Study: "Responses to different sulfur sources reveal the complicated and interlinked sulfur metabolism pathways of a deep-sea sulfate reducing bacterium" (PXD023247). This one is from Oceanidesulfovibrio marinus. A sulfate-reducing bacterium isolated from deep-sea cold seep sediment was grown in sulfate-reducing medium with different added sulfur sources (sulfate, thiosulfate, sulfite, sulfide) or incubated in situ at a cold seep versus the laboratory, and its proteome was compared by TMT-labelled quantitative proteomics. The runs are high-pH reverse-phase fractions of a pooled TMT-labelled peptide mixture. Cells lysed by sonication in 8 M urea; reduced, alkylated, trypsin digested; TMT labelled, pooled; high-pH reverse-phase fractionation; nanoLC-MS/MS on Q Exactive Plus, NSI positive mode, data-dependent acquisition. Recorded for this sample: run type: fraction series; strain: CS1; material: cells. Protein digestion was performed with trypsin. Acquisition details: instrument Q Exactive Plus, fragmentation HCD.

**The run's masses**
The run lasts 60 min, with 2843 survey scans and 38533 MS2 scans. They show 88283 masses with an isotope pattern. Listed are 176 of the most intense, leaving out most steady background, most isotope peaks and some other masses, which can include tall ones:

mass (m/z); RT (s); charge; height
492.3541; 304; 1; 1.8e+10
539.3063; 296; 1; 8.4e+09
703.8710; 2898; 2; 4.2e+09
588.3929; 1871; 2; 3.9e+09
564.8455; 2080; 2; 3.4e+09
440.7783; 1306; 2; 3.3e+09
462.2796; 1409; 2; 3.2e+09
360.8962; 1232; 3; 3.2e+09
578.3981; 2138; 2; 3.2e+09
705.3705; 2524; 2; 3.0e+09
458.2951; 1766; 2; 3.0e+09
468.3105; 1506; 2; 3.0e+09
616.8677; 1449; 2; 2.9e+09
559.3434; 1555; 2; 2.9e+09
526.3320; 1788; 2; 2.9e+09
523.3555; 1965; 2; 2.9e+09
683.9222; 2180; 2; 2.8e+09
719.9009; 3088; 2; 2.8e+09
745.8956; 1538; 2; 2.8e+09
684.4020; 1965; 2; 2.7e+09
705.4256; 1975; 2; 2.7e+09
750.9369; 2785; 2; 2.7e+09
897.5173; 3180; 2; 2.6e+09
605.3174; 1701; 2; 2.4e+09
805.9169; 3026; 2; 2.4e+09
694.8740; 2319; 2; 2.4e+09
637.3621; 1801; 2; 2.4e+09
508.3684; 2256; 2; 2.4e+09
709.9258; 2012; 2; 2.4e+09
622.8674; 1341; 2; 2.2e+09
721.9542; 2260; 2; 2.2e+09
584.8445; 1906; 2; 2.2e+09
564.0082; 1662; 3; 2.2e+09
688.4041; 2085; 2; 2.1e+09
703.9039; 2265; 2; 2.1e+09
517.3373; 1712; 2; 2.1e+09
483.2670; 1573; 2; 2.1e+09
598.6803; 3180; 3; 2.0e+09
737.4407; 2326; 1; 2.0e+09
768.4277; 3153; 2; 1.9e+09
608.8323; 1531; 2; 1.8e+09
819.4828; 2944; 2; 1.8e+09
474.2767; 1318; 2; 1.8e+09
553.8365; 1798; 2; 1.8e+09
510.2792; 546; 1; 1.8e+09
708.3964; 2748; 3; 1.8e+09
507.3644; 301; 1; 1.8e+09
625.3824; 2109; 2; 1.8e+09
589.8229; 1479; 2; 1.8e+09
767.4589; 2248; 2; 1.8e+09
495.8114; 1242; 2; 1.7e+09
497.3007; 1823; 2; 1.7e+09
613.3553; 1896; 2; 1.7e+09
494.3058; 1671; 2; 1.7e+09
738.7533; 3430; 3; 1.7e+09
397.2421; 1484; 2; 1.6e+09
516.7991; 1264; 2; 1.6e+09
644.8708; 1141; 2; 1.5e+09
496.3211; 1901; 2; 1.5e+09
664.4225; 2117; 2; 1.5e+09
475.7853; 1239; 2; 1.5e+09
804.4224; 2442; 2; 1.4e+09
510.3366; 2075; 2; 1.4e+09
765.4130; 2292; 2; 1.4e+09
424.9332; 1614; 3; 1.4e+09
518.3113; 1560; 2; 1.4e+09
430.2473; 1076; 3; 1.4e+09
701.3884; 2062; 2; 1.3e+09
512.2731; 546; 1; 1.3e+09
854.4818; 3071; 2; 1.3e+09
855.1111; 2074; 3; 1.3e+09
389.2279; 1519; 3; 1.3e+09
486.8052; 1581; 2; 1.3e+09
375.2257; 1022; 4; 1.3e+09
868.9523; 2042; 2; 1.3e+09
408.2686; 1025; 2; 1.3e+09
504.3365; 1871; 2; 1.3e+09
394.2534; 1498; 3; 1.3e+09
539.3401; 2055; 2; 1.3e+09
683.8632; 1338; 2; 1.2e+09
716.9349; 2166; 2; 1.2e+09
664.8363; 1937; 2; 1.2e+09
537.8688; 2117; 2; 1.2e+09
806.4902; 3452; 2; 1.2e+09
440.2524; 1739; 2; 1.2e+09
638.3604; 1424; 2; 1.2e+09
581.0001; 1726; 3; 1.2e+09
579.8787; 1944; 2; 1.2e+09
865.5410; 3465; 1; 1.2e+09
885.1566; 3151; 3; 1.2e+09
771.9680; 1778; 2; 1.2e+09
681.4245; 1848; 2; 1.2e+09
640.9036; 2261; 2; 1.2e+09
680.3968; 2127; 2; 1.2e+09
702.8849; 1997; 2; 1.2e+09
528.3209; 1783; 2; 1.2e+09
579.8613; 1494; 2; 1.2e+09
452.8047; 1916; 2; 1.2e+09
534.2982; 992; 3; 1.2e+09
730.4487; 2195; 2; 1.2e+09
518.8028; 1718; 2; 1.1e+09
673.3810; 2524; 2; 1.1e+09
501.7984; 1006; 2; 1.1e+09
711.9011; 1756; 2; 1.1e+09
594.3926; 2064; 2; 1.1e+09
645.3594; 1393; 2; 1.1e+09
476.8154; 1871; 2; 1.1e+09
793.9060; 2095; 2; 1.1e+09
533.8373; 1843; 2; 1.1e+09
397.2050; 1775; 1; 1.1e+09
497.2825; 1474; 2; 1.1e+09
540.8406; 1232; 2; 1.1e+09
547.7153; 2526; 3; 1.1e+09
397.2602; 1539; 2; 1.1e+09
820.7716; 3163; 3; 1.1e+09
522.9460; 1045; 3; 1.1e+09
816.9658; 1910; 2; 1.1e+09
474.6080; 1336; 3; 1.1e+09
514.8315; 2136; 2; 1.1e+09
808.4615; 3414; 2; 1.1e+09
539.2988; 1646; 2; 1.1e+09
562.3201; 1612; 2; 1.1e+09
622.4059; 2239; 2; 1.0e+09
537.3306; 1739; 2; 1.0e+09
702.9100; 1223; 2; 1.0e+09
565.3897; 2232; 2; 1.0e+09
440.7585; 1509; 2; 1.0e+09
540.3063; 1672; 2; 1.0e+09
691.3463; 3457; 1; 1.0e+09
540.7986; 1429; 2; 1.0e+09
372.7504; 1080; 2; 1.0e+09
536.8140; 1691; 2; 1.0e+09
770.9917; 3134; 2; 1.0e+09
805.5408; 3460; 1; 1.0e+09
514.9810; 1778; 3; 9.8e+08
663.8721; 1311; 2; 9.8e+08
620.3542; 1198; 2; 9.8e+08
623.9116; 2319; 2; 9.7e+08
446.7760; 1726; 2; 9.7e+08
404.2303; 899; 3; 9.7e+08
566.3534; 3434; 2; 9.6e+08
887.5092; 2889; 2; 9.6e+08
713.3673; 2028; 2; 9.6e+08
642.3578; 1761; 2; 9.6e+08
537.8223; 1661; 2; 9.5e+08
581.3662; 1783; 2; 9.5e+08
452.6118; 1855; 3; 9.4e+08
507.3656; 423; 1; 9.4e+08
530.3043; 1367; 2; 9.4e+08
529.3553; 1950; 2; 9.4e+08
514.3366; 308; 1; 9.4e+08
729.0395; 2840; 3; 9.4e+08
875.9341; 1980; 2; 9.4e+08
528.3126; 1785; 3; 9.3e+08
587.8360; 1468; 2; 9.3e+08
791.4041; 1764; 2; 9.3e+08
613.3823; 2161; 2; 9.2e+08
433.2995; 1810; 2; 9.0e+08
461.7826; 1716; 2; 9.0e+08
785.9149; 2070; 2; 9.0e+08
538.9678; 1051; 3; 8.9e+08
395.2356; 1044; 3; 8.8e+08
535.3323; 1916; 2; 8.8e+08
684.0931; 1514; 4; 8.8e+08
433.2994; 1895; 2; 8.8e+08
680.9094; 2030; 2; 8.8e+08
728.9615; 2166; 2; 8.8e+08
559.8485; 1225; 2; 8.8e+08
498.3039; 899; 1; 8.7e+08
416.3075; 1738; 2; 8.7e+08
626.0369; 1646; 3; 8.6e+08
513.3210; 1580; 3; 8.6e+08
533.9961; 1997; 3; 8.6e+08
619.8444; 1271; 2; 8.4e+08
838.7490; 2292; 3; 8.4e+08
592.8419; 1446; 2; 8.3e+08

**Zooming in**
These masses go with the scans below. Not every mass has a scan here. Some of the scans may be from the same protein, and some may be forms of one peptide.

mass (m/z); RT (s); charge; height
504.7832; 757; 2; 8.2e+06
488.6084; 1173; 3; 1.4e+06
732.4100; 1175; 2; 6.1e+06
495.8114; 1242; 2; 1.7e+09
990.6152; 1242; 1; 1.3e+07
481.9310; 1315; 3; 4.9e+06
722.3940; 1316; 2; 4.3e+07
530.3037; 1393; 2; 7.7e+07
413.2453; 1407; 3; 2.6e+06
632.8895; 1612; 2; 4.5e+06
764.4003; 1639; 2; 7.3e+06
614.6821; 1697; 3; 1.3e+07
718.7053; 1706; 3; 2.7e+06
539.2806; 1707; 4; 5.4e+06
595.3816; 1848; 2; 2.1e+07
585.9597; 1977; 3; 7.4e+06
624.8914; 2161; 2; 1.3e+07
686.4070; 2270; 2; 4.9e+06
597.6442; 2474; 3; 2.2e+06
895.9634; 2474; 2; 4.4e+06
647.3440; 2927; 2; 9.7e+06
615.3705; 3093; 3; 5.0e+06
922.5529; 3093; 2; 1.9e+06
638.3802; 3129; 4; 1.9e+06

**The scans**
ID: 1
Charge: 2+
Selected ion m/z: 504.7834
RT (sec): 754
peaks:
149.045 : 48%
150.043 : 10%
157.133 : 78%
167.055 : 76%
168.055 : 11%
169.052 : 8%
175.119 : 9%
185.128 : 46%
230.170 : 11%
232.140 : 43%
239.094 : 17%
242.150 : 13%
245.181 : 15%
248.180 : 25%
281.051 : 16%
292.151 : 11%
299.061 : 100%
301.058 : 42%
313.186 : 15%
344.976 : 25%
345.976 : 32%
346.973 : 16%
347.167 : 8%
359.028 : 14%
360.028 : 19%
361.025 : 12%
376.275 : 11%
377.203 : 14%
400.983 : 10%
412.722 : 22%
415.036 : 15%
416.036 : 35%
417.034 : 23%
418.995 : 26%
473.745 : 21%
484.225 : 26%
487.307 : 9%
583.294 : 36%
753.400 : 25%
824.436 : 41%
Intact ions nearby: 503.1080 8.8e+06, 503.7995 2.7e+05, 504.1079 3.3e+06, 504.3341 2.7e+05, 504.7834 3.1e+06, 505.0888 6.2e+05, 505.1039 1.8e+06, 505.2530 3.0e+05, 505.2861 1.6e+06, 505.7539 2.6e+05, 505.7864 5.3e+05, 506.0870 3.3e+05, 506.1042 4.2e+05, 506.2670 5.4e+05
Rank 1: ALAGIVHDGR
Conf.: 99%
Source protein: 2-amino-3,7-dideoxy-D-threo-hept-6-ulosonate synthase (DQK91_05050, A0A6P1ZKA1)
Annotated peaks: 157.133 (a2) | 185.128 (b2) | 232.140 (y2) | 824.436 (y8) | 583.294 (y5) | 484.225 (y4) | 753.400 (y7) | 412.722 (y8 2+) | 313.186 (b4) | 377.203 (y7 2+) | 242.150 (LAG internal) | 292.151 (y5 2+) | 175.119 (y1) | 347.167 (y3)

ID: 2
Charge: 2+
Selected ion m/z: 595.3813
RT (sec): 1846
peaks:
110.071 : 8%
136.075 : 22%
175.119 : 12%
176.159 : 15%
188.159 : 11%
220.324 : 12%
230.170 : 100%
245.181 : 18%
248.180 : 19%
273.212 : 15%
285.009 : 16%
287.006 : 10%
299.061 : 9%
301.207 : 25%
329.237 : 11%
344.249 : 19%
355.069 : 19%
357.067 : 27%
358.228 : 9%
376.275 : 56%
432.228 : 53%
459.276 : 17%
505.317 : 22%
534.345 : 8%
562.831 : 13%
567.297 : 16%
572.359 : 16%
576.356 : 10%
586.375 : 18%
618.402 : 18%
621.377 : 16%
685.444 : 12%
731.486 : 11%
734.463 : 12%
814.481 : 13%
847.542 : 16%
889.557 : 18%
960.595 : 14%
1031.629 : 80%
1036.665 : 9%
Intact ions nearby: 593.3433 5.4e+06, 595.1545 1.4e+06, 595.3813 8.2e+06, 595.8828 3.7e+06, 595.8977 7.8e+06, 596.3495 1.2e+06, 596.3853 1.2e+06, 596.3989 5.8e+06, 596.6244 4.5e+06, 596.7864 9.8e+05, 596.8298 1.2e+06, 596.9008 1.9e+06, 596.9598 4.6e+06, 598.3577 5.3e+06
Rank 1: (tmt)-AGTLLEK(tmt)
Conf.: 99%
Source protein: Methyl-accepting chemotaxis protein (E8L03_11560, A0ABX6NH34)
Annotated peaks: 230.170 (intact tag) | 376.275 (y1) | 301.207 (b1) | 505.317 (y2) | 586.375 (precursor-H2O 2+) | 618.402 (y3) | 889.557 (y6) | 459.276 (b3) | 572.359 (b4) | 273.212 (a1) | 814.481 (b6) | 685.444 (b5) | 731.486 (y4) | 358.228 (b2)

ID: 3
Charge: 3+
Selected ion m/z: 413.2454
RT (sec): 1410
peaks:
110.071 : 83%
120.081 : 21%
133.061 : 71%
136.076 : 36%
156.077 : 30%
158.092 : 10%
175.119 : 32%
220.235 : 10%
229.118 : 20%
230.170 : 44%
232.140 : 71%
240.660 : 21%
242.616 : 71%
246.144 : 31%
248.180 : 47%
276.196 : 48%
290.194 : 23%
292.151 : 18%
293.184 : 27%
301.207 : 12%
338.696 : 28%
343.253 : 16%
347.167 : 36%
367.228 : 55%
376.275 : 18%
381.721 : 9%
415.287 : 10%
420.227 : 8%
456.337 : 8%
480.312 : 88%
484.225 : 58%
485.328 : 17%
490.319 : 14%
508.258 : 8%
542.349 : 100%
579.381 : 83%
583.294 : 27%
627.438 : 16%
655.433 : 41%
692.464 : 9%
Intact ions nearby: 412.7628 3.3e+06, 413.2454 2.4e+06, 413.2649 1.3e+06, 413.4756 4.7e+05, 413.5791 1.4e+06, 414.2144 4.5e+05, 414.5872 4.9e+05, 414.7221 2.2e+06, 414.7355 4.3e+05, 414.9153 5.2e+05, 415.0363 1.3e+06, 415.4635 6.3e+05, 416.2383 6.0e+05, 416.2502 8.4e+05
Against scan 1, the neutral mass is about 229.16 Da heavier. Recurring here: scan 1's y1, y2, y3, y4, y5 and y5 2+. Shifted by that mass: scan 1's b4 to 542.349.
Rank 1: (tmt)-ALAGIVHDGR
Conf.: 99%
Source protein: 2-amino-3,7-dideoxy-D-threo-hept-6-ulosonate synthase (DQK91_05050, A0A6P1ZKA1)
Annotated peaks: 542.349 (b4) | 110.071 (immonium H) | 232.140 (y2) | 242.616 (y4 2+) | 484.225 (y4) | 230.170 (intact tag) | 655.433 (b5) | 347.167 (y3) | 175.119 (y1) | 583.294 (y5) | 292.151 (y5 2+) | 485.328 (b3) | 627.438 (a5) | 301.207 (b1) | 158.092 (y1-NH3)

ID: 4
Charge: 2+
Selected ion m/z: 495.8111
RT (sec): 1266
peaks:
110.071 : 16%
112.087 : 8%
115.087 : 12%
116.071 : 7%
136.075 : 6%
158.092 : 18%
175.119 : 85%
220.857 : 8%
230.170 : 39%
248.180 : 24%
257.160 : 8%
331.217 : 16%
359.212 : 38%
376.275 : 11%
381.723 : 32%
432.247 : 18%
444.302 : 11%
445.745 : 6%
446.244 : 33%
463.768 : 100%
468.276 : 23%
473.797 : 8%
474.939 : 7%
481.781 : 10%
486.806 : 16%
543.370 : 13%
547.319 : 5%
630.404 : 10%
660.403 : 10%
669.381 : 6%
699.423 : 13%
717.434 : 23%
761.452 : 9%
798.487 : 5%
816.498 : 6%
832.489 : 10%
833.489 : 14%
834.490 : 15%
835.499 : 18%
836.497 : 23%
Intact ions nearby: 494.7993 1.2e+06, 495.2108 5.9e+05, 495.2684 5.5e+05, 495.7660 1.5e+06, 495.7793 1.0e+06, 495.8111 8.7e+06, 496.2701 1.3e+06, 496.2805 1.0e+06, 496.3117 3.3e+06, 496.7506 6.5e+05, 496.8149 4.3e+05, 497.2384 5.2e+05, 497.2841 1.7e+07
Rank 1: (tmt)-TLVSSVR
Conf.: 99%
Source protein: 2-amino-3,7-dideoxy-D-threo-hept-6-ulosonate synthase (DQK91_05050, A0A6P1ZKA1)
Annotated peaks: 175.119 (y1) | 230.170 (intact tag) | 717.434 (b5) | 158.092 (y1-NH3) | 331.217 (b1) | 486.806 (precursor-H2O 2+) | 699.423 (b5-H2O) | 543.370 (b3) | 444.302 (b2) | 660.403 (y6) | 630.404 (b4) | 112.087 (immonium R-NH3) | 257.160 (y2-NH3) | 816.498 (b6) | 547.319 (y5) | 798.487 (b6-H2O)

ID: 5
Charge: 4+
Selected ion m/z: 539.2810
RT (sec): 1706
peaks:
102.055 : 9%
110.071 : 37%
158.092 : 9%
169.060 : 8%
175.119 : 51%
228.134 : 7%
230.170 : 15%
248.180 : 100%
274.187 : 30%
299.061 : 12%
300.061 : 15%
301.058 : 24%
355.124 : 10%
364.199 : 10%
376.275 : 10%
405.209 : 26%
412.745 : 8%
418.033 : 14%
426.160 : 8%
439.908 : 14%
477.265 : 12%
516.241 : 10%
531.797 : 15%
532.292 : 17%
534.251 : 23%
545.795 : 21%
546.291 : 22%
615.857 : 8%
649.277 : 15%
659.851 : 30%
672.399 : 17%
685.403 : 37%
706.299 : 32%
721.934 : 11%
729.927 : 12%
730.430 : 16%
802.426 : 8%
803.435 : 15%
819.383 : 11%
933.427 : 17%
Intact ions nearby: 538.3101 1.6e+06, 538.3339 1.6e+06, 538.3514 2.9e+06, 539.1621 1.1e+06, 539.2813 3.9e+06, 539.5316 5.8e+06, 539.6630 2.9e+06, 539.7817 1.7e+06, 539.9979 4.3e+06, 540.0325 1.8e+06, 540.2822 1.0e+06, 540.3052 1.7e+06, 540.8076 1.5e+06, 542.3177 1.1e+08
Rank 1: (tmt)-QGADAISVHINLGDETER
Conf.: 90%
Source protein: 2-amino-3,7-dideoxy-D-threo-hept-6-ulosonate synthase (DQK91_05050, A0A6P1ZKA1)
Annotated peaks: 175.119 (y1) | 110.071 (immonium H) | 706.299 (y6) | 659.851 (b11-NH3 2+) | 405.209 (y3) | 534.251 (y4) | 546.291 (b9-NH3 2+) | 545.795 (b9-H2O 2+) | 933.427 (y8) | 649.277 (y5) | 230.170 (intact tag) | 819.383 (y7) | 516.241 (y4-H2O) | 158.092 (y1-NH3) | 102.055 (immonium E) | 228.134 (IN internal)

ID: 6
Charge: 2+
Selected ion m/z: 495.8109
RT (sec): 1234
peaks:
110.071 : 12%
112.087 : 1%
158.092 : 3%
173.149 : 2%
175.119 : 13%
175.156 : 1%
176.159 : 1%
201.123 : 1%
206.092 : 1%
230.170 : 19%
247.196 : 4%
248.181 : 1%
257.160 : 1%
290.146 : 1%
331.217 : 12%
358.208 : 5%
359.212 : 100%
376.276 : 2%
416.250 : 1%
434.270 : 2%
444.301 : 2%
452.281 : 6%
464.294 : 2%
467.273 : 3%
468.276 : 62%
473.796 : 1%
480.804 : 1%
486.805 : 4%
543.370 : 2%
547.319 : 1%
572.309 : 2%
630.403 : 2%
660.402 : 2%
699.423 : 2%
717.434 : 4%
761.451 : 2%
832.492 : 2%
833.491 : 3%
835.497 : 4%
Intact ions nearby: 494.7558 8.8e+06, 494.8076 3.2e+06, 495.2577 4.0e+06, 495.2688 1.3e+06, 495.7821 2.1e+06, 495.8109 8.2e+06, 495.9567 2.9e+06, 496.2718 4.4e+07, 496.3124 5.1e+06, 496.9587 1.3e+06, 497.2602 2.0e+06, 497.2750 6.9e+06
Same precursor as scan 4. Shared peaks include that scan's b1, b2, b3, b4, b5, y1, y5 and y6.
Rank 1: (tmt)-TLVSSVR
Conf.: 99%
Source protein: 2-amino-3,7-dideoxy-D-threo-hept-6-ulosonate synthase (DQK91_05050, A0A6P1ZKA1)
Annotated peaks: 230.170 (intact tag) | 175.119 (y1) | 331.217 (b1) | 717.434 (b5) | 486.805 (precursor-H2O 2+) | 158.092 (y1-NH3) | 699.423 (b5-H2O) | 444.301 (b2) | 543.370 (b3) | 660.402 (y6) | 630.403 (b4) | 257.160 (y2-NH3) | 112.087 (immonium R-NH3) | 547.319 (y5)

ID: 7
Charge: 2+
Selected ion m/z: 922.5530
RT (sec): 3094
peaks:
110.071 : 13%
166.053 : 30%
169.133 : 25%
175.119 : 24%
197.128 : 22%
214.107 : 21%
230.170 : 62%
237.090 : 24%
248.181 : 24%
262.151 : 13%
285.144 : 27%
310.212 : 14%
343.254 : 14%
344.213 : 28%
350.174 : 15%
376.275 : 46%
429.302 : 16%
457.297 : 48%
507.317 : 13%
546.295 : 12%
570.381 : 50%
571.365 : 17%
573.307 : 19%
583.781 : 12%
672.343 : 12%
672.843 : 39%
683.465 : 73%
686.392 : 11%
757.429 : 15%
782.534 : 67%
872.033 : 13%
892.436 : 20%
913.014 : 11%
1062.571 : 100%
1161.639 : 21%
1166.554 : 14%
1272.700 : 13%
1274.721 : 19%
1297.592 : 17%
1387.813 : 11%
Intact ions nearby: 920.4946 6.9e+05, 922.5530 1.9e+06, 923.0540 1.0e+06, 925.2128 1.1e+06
Rank 1: (tmt)-NIILVPTVEEMK(tmt)
Conf.: 99%
Source protein: Methyl-accepting chemotaxis protein (E8L03_11560, A0ABX6NH34)
Annotated peaks: 1062.571 (y7) | 683.465 (b4) | 782.534 (b5) | 230.170 (intact tag) | 570.381 (b3) | 457.297 (b2) | 376.275 (y1) | 344.213 (b1) | 169.133 (VP-CO internal) | 197.128 (VP internal) | 1161.639 (y8) | 1274.721 (y9) | 429.302 (a2) | 310.212 (LVP internal) | 507.317 (y2) | 1387.813 (y10)

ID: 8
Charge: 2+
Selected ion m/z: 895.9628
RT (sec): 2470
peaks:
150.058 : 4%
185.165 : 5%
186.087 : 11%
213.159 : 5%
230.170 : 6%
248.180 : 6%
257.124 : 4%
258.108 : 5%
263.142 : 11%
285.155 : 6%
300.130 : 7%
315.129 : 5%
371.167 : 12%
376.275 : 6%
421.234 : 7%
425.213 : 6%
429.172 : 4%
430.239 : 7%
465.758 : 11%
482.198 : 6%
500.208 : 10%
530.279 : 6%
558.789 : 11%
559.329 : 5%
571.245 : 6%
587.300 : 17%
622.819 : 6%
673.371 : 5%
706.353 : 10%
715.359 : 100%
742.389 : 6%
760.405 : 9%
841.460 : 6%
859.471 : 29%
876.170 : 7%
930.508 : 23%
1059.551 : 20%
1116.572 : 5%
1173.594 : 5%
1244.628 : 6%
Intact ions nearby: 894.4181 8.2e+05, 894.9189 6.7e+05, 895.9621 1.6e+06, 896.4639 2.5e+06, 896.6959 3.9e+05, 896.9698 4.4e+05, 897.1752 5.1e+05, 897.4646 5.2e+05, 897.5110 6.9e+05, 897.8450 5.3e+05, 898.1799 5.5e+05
Rank 1: (tmt)-ETVNSVAEGGANAVLM
Conf.: 99%
Source protein: 2-amino-3,7-dideoxy-D-threo-hept-6-ulosonate synthase (DQK91_05050, A0A6P1ZKA1)
Annotated peaks: 859.471 (b6) | 930.508 (b7) | 1059.551 (b8) | 263.142 (y2) | 186.087 (AN internal) | 760.405 (b5) | 300.130 (GGAN internal) | 285.155 (NAV internal) | 841.460 (b6-H2O) | 1244.628 (b11) | 230.170 (intact tag) | 742.389 (b5-H2O) | 673.371 (b4) | 213.159 (VL internal) | 315.129 (AEGG internal) | 1116.572 (b9) | 185.165 (VL-CO internal) | 1173.594 (b10) | 559.329 (b3) | 258.108 (AEG internal) | 150.058 (y1) | 257.124 (ANA internal)

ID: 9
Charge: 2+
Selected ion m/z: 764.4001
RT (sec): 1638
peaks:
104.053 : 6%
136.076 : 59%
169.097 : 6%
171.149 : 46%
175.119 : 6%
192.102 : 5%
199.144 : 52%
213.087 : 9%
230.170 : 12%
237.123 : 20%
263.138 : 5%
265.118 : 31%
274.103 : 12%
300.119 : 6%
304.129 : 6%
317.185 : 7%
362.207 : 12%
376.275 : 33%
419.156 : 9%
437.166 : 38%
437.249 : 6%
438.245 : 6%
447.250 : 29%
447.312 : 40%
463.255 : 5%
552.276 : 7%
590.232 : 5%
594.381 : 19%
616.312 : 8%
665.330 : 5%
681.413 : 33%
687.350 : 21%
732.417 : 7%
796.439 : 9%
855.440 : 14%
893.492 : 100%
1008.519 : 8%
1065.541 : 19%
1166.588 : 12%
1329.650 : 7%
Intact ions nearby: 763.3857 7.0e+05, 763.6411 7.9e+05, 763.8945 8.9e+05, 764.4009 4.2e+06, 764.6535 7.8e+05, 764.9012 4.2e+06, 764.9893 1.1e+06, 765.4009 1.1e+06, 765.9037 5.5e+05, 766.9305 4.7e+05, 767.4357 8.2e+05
Rank 1: VVYTGDPDSFAK(tmt)
Conf.: 99%
Source protein: 2-amino-3,7-dideoxy-D-threo-hept-6-ulosonate synthase (DQK91_05050, A0A6P1ZKA1)
Annotated peaks: 893.492 (y6) | 136.076 (immonium Y) | 199.144 (b2) | 171.149 (a2) | 447.312 (y2) | 437.166 (YTGD internal) | 681.413 (y4) | 376.275 (y1) | 265.118 (YT internal) | 447.250 (y6 2+) | 237.123 (YT-CO internal) | 1065.541 (y8) | 594.381 (y3) | 362.207 (b3) | 274.103 (TGD internal) | 230.170 (intact tag) | 1166.588 (y9) | 796.439 (y5) | 213.087 (DP internal) | 1008.519 (y7) | 1329.650 (y10) | 438.245 (y6-H2O 2+) | 300.119 (PDS internal) | 665.330 (y10 2+) | 463.255 (b4) | 263.138 (VY internal)

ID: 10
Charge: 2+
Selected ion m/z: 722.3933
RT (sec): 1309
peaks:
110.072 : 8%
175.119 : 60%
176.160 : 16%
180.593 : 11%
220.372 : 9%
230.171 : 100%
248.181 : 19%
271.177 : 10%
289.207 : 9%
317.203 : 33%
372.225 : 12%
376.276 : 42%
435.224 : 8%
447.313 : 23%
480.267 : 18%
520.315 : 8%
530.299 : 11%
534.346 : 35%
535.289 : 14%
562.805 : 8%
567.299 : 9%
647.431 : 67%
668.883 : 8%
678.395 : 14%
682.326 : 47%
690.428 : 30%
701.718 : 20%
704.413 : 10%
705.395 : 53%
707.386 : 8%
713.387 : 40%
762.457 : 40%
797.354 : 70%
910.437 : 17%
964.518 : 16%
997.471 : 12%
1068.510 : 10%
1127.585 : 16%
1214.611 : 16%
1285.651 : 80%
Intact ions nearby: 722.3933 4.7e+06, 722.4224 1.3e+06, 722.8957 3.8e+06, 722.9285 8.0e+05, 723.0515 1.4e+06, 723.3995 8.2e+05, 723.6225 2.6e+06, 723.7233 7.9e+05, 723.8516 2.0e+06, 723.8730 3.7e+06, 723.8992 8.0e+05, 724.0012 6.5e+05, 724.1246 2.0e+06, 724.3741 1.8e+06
Rank 1: (tmt)-SYSDDISAK(tmt)
Conf.: 99%
Source protein: Methyl-accepting chemotaxis protein (E8L03_11560, A0ABX6NH34)
Annotated peaks: 230.171 (intact tag) | 797.354 (b5) | 647.431 (y4) | 682.326 (b4) | 376.276 (y1) | 762.457 (y5) | 713.387 (precursor-H2O 2+) | 534.346 (y3) | 317.203 (b1) | 447.313 (y2) | 480.267 (b2) | 910.437 (b6) | 964.518 (y7) | 1127.585 (y8) | 997.471 (b7) | 1068.510 (b8) | 567.299 (b3) | 289.207 (a1)

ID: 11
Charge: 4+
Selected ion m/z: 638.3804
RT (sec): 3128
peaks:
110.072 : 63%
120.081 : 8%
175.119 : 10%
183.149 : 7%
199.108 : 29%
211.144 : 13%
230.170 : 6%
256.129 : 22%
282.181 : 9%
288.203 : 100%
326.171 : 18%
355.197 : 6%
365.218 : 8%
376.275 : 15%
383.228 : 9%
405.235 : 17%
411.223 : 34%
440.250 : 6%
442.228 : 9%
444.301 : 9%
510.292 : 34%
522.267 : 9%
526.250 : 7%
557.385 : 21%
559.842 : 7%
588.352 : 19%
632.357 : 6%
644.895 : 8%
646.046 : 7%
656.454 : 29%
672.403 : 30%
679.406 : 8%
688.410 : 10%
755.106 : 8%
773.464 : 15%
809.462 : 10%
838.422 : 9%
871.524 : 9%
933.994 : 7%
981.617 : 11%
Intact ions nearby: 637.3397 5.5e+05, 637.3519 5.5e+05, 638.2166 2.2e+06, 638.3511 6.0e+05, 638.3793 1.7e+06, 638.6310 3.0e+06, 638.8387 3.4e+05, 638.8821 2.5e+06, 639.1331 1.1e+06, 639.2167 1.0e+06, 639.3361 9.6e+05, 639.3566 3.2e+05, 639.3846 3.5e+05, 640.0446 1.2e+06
Rank 1: (tmt)-TIIVPLDHGISIGPVHGLVDLR
Conf.: 99%
Source protein: 2-amino-3,7-dideoxy-D-threo-hept-6-ulosonate synthase (DQK91_05050, A0A6P1ZKA1)
Annotated peaks: 288.203 (y2) | 110.072 (immonium H) | 672.403 (y6) | 656.454 (b4) | 557.385 (b3) | 588.352 (b9 2+) | 326.171 (PLD internal) | 405.235 (y7 2+) | 773.464 (b13 2+) | 211.144 (PL internal) | 981.617 (b7) | 175.119 (y1) | 688.410 (b11 2+) | 809.462 (y7) | 871.524 (b15 2+) | 444.301 (b2) | 644.895 (b10 2+) | 755.106 (b20 3+) | 679.406 (b11-H2O 2+) | 183.149 (PL-CO internal) | 646.046 (b17 3+) | 559.842 (b8 2+) | 230.170 (intact tag) | 632.357 (y18 3+) | 355.197 (SIGP internal)

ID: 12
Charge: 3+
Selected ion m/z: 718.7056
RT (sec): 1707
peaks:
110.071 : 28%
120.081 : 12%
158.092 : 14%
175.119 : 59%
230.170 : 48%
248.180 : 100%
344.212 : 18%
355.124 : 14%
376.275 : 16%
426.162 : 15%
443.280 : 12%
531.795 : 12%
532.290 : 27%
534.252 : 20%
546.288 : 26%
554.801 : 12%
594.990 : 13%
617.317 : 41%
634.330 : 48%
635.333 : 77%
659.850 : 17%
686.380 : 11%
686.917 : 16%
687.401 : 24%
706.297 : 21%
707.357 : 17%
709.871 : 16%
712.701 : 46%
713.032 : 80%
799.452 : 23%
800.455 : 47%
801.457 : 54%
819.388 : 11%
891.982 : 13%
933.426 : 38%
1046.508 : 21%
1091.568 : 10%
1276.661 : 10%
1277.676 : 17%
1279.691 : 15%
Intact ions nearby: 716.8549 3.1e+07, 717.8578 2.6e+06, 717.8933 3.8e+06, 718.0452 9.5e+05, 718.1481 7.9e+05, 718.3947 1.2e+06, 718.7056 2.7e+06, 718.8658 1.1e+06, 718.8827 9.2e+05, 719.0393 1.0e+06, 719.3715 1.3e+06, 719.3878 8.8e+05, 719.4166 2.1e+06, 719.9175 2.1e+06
Same neutral mass as scan 5, in a different charge state and at about the same time. Shared peaks include scan 5's y1, y4, y6, y7 and y8.
Rank 1: (tmt)-QGADAISVHINLGDETER
Conf.: 90%
Source protein: 2-amino-3,7-dideoxy-D-threo-hept-6-ulosonate synthase (DQK91_05050, A0A6P1ZKA1)
Annotated peaks: 713.032 (precursor-NH3 3+) | 175.119 (y1) | 230.170 (intact tag) | 712.701 (precursor-H2O 3+) | 933.426 (y8) | 110.071 (immonium H) | 546.288 (b9-NH3 2+) | 1046.508 (y9) | 706.297 (y6) | 534.252 (y4) | 659.850 (b11-NH3 2+) | 158.092 (y1-NH3) | 554.801 (b9 2+) | 819.388 (y7) | 1091.568 (b9-NH3)

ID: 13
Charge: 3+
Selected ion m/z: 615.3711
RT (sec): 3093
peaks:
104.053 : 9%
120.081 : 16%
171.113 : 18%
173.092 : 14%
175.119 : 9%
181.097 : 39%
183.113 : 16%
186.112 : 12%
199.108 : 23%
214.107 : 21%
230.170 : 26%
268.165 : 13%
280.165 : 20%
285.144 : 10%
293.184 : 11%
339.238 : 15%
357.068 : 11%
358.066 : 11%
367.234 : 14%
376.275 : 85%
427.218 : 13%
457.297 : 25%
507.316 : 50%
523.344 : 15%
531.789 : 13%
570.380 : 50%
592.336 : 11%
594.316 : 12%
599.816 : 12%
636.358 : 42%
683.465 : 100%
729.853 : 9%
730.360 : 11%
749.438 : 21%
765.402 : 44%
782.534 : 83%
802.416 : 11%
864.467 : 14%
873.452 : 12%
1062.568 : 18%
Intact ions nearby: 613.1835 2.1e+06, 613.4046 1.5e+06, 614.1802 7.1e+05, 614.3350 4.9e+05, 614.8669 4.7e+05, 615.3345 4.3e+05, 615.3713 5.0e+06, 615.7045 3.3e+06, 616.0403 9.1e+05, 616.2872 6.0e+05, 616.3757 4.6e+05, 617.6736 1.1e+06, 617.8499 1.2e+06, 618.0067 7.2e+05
Same neutral mass as scan 7, in a different charge state and at about the same time. The peaks in common include that scan's b2, b3, b4, b5, y1, y2 and y7.
Rank 1: (tmt)-NIILVPTVEEMK(tmt)
Conf.: 99%
Source protein: Methyl-accepting chemotaxis protein (E8L03_11560, A0ABX6NH34)
Annotated peaks: 683.465 (b4) | 376.275 (y1) | 782.534 (b5) | 507.316 (y2) | 570.380 (b3) | 765.402 (y4) | 636.358 (y3) | 181.097 (PT-H2O internal) | 230.170 (intact tag) | 457.297 (b2) | 199.108 (PT internal) | 171.113 (PT-CO internal) | 1062.568 (y7) | 864.467 (y5) | 531.789 (y7 2+) | 427.218 (PTVE internal) | 104.053 (immonium M)

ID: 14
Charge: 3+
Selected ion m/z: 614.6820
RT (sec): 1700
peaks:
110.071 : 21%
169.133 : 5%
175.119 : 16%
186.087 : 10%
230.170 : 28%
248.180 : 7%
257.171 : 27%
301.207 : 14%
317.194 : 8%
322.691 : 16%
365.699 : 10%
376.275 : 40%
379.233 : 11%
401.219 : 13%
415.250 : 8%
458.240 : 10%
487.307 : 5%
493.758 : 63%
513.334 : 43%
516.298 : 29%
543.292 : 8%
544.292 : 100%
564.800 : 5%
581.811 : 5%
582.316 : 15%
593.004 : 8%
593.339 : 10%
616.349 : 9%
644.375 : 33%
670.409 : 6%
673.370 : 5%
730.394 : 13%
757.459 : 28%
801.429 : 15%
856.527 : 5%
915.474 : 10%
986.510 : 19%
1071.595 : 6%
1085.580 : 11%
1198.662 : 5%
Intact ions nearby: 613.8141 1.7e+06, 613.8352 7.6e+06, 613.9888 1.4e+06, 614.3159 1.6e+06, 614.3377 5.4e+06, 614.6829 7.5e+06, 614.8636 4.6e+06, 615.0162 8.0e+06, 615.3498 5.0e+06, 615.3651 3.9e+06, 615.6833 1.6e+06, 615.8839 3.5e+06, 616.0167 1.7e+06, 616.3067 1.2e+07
Rank 1: (tmt)-SVAEGGANAVLMHK(tmt)
Conf.: 99%
Source protein: 2-amino-3,7-dideoxy-D-threo-hept-6-ulosonate synthase (DQK91_05050, A0A6P1ZKA1)
Annotated peaks: 513.334 (y2) | 376.275 (y1) | 644.375 (y3) | 230.170 (intact tag) | 757.459 (y4) | 257.171 (y2 2+) | 110.071 (immonium H) | 986.510 (b9) | 322.691 (y3 2+) | 801.429 (b7) | 730.394 (b6) | 379.233 (y4 2+) | 1085.580 (b10) | 915.474 (b8) | 186.087 (AN internal) | 616.349 (b4) | 487.307 (b3) | 673.370 (b5) | 856.527 (y5) | 1198.662 (b11)

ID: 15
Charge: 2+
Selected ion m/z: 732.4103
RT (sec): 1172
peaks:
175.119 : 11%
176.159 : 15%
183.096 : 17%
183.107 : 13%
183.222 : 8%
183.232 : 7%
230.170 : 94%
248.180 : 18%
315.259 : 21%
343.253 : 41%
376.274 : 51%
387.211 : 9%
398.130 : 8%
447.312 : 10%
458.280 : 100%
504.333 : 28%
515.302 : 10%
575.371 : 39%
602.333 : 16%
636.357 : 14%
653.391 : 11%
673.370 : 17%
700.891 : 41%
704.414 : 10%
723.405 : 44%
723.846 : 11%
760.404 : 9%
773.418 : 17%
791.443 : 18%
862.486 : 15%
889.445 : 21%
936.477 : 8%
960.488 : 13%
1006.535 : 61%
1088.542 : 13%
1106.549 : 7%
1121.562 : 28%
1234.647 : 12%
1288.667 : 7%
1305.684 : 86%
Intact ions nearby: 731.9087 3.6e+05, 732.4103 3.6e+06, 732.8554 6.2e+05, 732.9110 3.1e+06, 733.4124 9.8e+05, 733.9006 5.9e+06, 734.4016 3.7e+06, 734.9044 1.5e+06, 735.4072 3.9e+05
Rank 1: (tmt)-LDGSASEAGAK(tmt)
Conf.: 99%
Source protein: Methyl-accepting chemotaxis protein (E8L03_11560, A0ABX6NH34)
Annotated peaks: 458.280 (b2) | 230.170 (intact tag) | 1006.535 (y9) | 376.274 (y1) | 723.405 (precursor-H2O 2+) | 343.253 (b1) | 575.371 (y4) | 504.333 (y3) | 1121.562 (y10) | 889.445 (b7) | 315.259 (a1) | 791.443 (y6) | 673.370 (b5) | 602.333 (b4) | 862.486 (y7) | 960.488 (b8) | 1088.542 (b10) | 515.302 (b3) | 447.312 (y2) | 704.414 (y5) | 760.404 (b6)

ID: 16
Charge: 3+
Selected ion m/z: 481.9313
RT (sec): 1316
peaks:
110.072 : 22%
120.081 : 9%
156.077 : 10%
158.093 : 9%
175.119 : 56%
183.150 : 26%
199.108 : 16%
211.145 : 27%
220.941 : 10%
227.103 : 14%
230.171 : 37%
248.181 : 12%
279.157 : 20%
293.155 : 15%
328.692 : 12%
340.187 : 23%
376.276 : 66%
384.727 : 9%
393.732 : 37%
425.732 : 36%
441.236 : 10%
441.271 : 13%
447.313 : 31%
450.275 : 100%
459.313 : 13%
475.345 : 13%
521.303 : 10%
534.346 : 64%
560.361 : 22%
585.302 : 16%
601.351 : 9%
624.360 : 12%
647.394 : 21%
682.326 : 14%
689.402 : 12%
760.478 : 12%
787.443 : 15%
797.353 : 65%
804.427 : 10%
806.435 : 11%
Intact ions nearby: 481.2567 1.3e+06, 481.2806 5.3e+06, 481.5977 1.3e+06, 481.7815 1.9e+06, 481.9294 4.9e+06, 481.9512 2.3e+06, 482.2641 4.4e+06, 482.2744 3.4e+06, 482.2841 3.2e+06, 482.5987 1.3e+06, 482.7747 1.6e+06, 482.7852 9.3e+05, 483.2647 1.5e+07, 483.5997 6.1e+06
The same neutral mass as scan 10, in a different charge state and at about the same time. The peaks in common include scan 10's b4, b5, y1, y2 and y3.
Rank 1: (tmt)-SYSDDISAK(tmt)
Conf.: 99%
Source protein: Methyl-accepting chemotaxis protein (E8L03_11560, A0ABX6NH34)
Annotated peaks: 376.276 (y1) | 797.353 (b5) | 534.346 (y3) | 230.171 (intact tag) | 447.313 (y2) | 682.326 (b4)

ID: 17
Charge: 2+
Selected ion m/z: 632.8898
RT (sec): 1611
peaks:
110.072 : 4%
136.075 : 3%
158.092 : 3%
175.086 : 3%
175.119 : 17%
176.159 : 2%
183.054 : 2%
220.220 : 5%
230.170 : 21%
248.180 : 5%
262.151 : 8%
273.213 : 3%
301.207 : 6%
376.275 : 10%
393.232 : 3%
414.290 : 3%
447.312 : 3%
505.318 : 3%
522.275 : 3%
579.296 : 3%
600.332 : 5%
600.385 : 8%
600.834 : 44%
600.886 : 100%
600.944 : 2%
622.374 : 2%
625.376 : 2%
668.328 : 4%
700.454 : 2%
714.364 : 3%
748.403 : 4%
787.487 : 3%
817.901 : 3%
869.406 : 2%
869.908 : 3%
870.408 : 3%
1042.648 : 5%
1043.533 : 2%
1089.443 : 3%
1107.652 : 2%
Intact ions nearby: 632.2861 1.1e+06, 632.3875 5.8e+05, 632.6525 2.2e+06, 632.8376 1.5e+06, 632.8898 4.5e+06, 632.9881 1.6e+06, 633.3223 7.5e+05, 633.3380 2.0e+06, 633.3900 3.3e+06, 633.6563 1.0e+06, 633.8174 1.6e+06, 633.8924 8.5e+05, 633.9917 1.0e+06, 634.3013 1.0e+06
Rank 1: (tmt)-ALGSM(ox)IAK(tmt)
Conf.: 90%
Source protein: Methyl-accepting chemotaxis protein (E8L03_11560, A0ABX6NH34)
Annotated peaks: 600.886 (precursor-CH4SO 2+) | 230.170 (intact tag) | 376.275 (y1) | 301.207 (b1) | 414.290 (b2) | 273.213 (a1) | 447.312 (y2) | 787.487 (y6-CH4SO)

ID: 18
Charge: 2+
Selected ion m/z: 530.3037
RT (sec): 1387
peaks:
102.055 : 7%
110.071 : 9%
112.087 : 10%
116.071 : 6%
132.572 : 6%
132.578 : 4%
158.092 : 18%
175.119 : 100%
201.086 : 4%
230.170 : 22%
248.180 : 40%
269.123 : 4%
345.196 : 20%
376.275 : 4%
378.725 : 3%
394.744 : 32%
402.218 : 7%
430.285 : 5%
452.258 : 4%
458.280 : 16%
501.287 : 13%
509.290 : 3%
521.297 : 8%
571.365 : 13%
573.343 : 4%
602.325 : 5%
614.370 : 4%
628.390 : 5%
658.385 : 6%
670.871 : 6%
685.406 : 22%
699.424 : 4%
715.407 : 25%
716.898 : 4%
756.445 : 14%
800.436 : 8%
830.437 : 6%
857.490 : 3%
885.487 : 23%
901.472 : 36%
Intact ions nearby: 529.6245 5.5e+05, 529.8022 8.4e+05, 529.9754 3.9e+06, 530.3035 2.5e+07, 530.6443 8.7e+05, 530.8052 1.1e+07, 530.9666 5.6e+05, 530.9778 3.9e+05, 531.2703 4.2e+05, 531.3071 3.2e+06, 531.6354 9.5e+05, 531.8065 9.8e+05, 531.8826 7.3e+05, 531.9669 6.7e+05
Rank 1: (tmt)-DLLNAER
Conf.: 99%
Source protein: Methyl-accepting chemotaxis protein (E8L03_11560, A0ABX6NH34)
Annotated peaks: 175.119 (y1) | 715.407 (y6) | 885.487 (b6) | 685.406 (b4) | 230.170 (intact tag) | 345.196 (b1) | 158.092 (y1-NH3) | 458.280 (b2) | 756.445 (b5) | 571.365 (b3) | 112.087 (immonium R-NH3) | 521.297 (precursor-H2O 2+) | 102.055 (immonium E) | 602.325 (y5) | 430.285 (a2) | 201.086 (AE internal) | 857.490 (a6)

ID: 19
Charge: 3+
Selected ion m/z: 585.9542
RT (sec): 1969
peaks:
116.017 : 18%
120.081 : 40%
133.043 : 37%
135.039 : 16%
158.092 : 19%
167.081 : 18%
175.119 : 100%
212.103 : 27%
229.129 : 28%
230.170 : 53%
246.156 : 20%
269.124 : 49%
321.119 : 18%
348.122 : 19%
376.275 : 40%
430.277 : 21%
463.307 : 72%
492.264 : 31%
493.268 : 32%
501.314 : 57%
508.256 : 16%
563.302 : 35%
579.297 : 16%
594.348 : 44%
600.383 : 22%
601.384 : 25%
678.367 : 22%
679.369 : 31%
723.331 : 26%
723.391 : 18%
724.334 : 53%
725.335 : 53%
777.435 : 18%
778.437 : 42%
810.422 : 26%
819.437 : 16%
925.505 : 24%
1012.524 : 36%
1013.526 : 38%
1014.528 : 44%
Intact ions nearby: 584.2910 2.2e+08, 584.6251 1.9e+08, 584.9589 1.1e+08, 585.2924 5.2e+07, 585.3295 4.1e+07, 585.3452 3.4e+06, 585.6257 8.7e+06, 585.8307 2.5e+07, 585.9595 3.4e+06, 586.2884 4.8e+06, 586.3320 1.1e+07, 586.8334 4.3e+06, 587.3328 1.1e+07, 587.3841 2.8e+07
Rank 1: no peptide assigned

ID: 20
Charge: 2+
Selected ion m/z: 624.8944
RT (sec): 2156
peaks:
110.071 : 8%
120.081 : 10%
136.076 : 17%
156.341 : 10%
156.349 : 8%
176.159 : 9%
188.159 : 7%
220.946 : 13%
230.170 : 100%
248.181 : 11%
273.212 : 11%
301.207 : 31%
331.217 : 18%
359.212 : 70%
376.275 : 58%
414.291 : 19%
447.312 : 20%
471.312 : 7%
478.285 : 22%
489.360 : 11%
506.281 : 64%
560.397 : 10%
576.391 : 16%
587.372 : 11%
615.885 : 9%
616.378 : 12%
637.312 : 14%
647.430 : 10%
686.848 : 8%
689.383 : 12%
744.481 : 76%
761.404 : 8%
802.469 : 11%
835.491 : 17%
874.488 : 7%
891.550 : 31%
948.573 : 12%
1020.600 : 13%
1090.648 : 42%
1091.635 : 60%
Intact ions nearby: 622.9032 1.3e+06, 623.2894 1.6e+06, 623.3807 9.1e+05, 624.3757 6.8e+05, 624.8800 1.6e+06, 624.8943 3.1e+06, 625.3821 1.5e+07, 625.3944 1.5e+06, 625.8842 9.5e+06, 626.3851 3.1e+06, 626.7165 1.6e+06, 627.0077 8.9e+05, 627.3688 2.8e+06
Relative to scan 17, this peptide measures about 15.99 Da lighter. The peaks in common include that scan's b1, b2, y1 and y2.
Rank 1: (tmt)-ALGSMIAK(tmt)
Conf.: 99%
Source protein: Methyl-accepting chemotaxis protein (E8L03_11560, A0ABX6NH34)
Annotated peaks: 230.170 (intact tag) | 376.275 (y1) | 301.207 (b1) | 447.312 (y2) | 414.291 (b2) | 835.491 (y6) | 948.573 (y7) | 616.378 (precursor-NH3 2+) | 689.383 (b5) | 802.469 (b6) | 273.212 (a1) | 560.397 (y3) | 615.885 (precursor-H2O 2+) | 471.312 (b3)
Likely co-fragmented peptide: (tmt)-EFPASLK(tmt), 2+, precursor 625.38. Ions: 489.360 (y2) | 506.281 (b2) | 576.391 (y3) | 647.430 (y4) | 744.481 (y5) | 761.404 (b5) | 874.488 (b6) | 891.550 (y6)

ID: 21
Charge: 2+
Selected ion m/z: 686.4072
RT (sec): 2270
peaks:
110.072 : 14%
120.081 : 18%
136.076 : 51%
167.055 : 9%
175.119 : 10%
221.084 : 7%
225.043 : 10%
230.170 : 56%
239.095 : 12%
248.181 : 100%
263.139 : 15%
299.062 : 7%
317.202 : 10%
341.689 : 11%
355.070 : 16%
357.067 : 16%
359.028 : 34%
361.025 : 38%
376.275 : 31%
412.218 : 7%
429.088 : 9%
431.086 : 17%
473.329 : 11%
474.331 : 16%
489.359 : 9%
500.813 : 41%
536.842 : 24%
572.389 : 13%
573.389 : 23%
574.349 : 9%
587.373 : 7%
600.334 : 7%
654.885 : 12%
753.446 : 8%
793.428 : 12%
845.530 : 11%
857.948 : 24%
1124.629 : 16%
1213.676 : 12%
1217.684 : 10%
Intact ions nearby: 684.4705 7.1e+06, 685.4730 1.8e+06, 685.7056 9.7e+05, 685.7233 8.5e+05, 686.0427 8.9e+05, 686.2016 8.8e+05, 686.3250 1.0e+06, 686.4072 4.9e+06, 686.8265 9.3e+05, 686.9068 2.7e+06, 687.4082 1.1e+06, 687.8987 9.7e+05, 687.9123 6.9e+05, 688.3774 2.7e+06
Rank 1: VGQELGADIIK(tmt)
Conf.: 65%
Not ruled out: other (35%)
Source protein: 2-amino-3,7-dideoxy-D-threo-hept-6-ulosonate synthase (DQK91_05050, A0A6P1ZKA1), if the peptide is right
Annotated peaks: 230.170 (intact tag) | 376.275 (y1) | 845.530 (y6) | 489.359 (y2)

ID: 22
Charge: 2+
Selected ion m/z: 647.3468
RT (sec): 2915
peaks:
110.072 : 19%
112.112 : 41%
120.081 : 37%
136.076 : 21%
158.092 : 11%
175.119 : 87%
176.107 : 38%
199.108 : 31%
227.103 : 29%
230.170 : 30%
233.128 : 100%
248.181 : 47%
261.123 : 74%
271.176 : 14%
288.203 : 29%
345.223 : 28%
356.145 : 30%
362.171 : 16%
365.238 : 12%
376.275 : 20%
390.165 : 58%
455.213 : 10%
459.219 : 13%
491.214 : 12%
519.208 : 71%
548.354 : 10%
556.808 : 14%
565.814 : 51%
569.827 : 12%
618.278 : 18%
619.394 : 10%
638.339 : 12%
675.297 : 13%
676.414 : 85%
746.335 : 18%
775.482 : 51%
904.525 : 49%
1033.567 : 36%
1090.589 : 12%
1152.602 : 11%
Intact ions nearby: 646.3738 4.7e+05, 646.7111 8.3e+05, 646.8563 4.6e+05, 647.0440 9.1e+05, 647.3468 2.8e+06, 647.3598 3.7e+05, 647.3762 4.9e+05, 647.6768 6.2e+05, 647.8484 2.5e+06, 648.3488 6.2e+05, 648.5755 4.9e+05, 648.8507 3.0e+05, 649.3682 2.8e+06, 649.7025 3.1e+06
Rank 1: no peptide assigned

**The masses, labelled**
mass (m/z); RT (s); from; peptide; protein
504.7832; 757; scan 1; ALAGIVHDGR; 2-amino-3,7-dideoxy-D-threo-hept-6-ulosonate synthase (A0A6P1ZKA1)
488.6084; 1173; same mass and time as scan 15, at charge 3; (tmt)-LDGSASEAGAK(tmt); Methyl-accepting chemotaxis protein (A0ABX6NH34)
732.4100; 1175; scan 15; (tmt)-LDGSASEAGAK(tmt); Methyl-accepting chemotaxis protein (A0ABX6NH34)
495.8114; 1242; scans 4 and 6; (tmt)-TLVSSVR; 2-amino-3,7-dideoxy-D-threo-hept-6-ulosonate synthase (A0A6P1ZKA1)
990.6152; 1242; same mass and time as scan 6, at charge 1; (tmt)-TLVSSVR; 2-amino-3,7-dideoxy-D-threo-hept-6-ulosonate synthase (A0A6P1ZKA1)
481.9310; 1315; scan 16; (tmt)-SYSDDISAK(tmt); Methyl-accepting chemotaxis protein (A0ABX6NH34)
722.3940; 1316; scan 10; (tmt)-SYSDDISAK(tmt); Methyl-accepting chemotaxis protein (A0ABX6NH34)
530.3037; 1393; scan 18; (tmt)-DLLNAER; Methyl-accepting chemotaxis protein (A0ABX6NH34)
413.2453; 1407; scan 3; (tmt)-ALAGIVHDGR; 2-amino-3,7-dideoxy-D-threo-hept-6-ulosonate synthase (A0A6P1ZKA1)
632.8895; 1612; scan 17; (tmt)-ALGSM(ox)IAK(tmt); Methyl-accepting chemotaxis protein (A0ABX6NH34)
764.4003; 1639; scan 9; VVYTGDPDSFAK(tmt); 2-amino-3,7-dideoxy-D-threo-hept-6-ulosonate synthase (A0A6P1ZKA1)
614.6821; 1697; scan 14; (tmt)-SVAEGGANAVLMHK(tmt); 2-amino-3,7-dideoxy-D-threo-hept-6-ulosonate synthase (A0A6P1ZKA1)
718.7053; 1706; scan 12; (tmt)-QGADAISVHINLGDETER; 2-amino-3,7-dideoxy-D-threo-hept-6-ulosonate synthase (A0A6P1ZKA1)
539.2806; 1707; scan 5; (tmt)-QGADAISVHINLGDETER; 2-amino-3,7-dideoxy-D-threo-hept-6-ulosonate synthase (A0A6P1ZKA1)
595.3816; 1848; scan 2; (tmt)-AGTLLEK(tmt); Methyl-accepting chemotaxis protein (A0ABX6NH34)
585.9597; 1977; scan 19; not assigned; -
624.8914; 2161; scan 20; (tmt)-ALGSMIAK(tmt); Methyl-accepting chemotaxis protein (A0ABX6NH34)
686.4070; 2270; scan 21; VGQELGADIIK(tmt) (uncertain); 2-amino-3,7-dideoxy-D-threo-hept-6-ulosonate synthase (A0A6P1ZKA1), if the peptide is right
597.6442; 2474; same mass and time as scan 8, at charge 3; (tmt)-ETVNSVAEGGANAVLM; 2-amino-3,7-dideoxy-D-threo-hept-6-ulosonate synthase (A0A6P1ZKA1)
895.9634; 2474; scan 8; (tmt)-ETVNSVAEGGANAVLM; 2-amino-3,7-dideoxy-D-threo-hept-6-ulosonate synthase (A0A6P1ZKA1)
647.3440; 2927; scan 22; not assigned; -
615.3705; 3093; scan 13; (tmt)-NIILVPTVEEMK(tmt); Methyl-accepting chemotaxis protein (A0ABX6NH34)
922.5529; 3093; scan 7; (tmt)-NIILVPTVEEMK(tmt); Methyl-accepting chemotaxis protein (A0ABX6NH34)
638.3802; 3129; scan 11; (tmt)-TIIVPLDHGISIGPVHGLVDLR; 2-amino-3,7-dideoxy-D-threo-hept-6-ulosonate synthase (A0A6P1ZKA1)

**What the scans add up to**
- Scans 1, 3, 4, 5, 6, 8, 9, 11, 12 and 14: 7 peptides of 2-amino-3,7-dideoxy-D-threo-hept-6-ulosonate synthase (DQK91_05050, A0A6P1ZKA1). These scans cover residues 20-59, 93-99, 104-121, 178-189 and 245-254 of its 268 residues. Scan 21 may belong here too.
- Scans 2, 7, 10, 13, 15, 16, 17, 18 and 20: 6 peptides of Methyl-accepting chemotaxis protein (E8L03_11560, A0ABX6NH34). These scans cover residues 204-224, 425-431, 500-507, 669-675 and 748-758 of its 803 residues.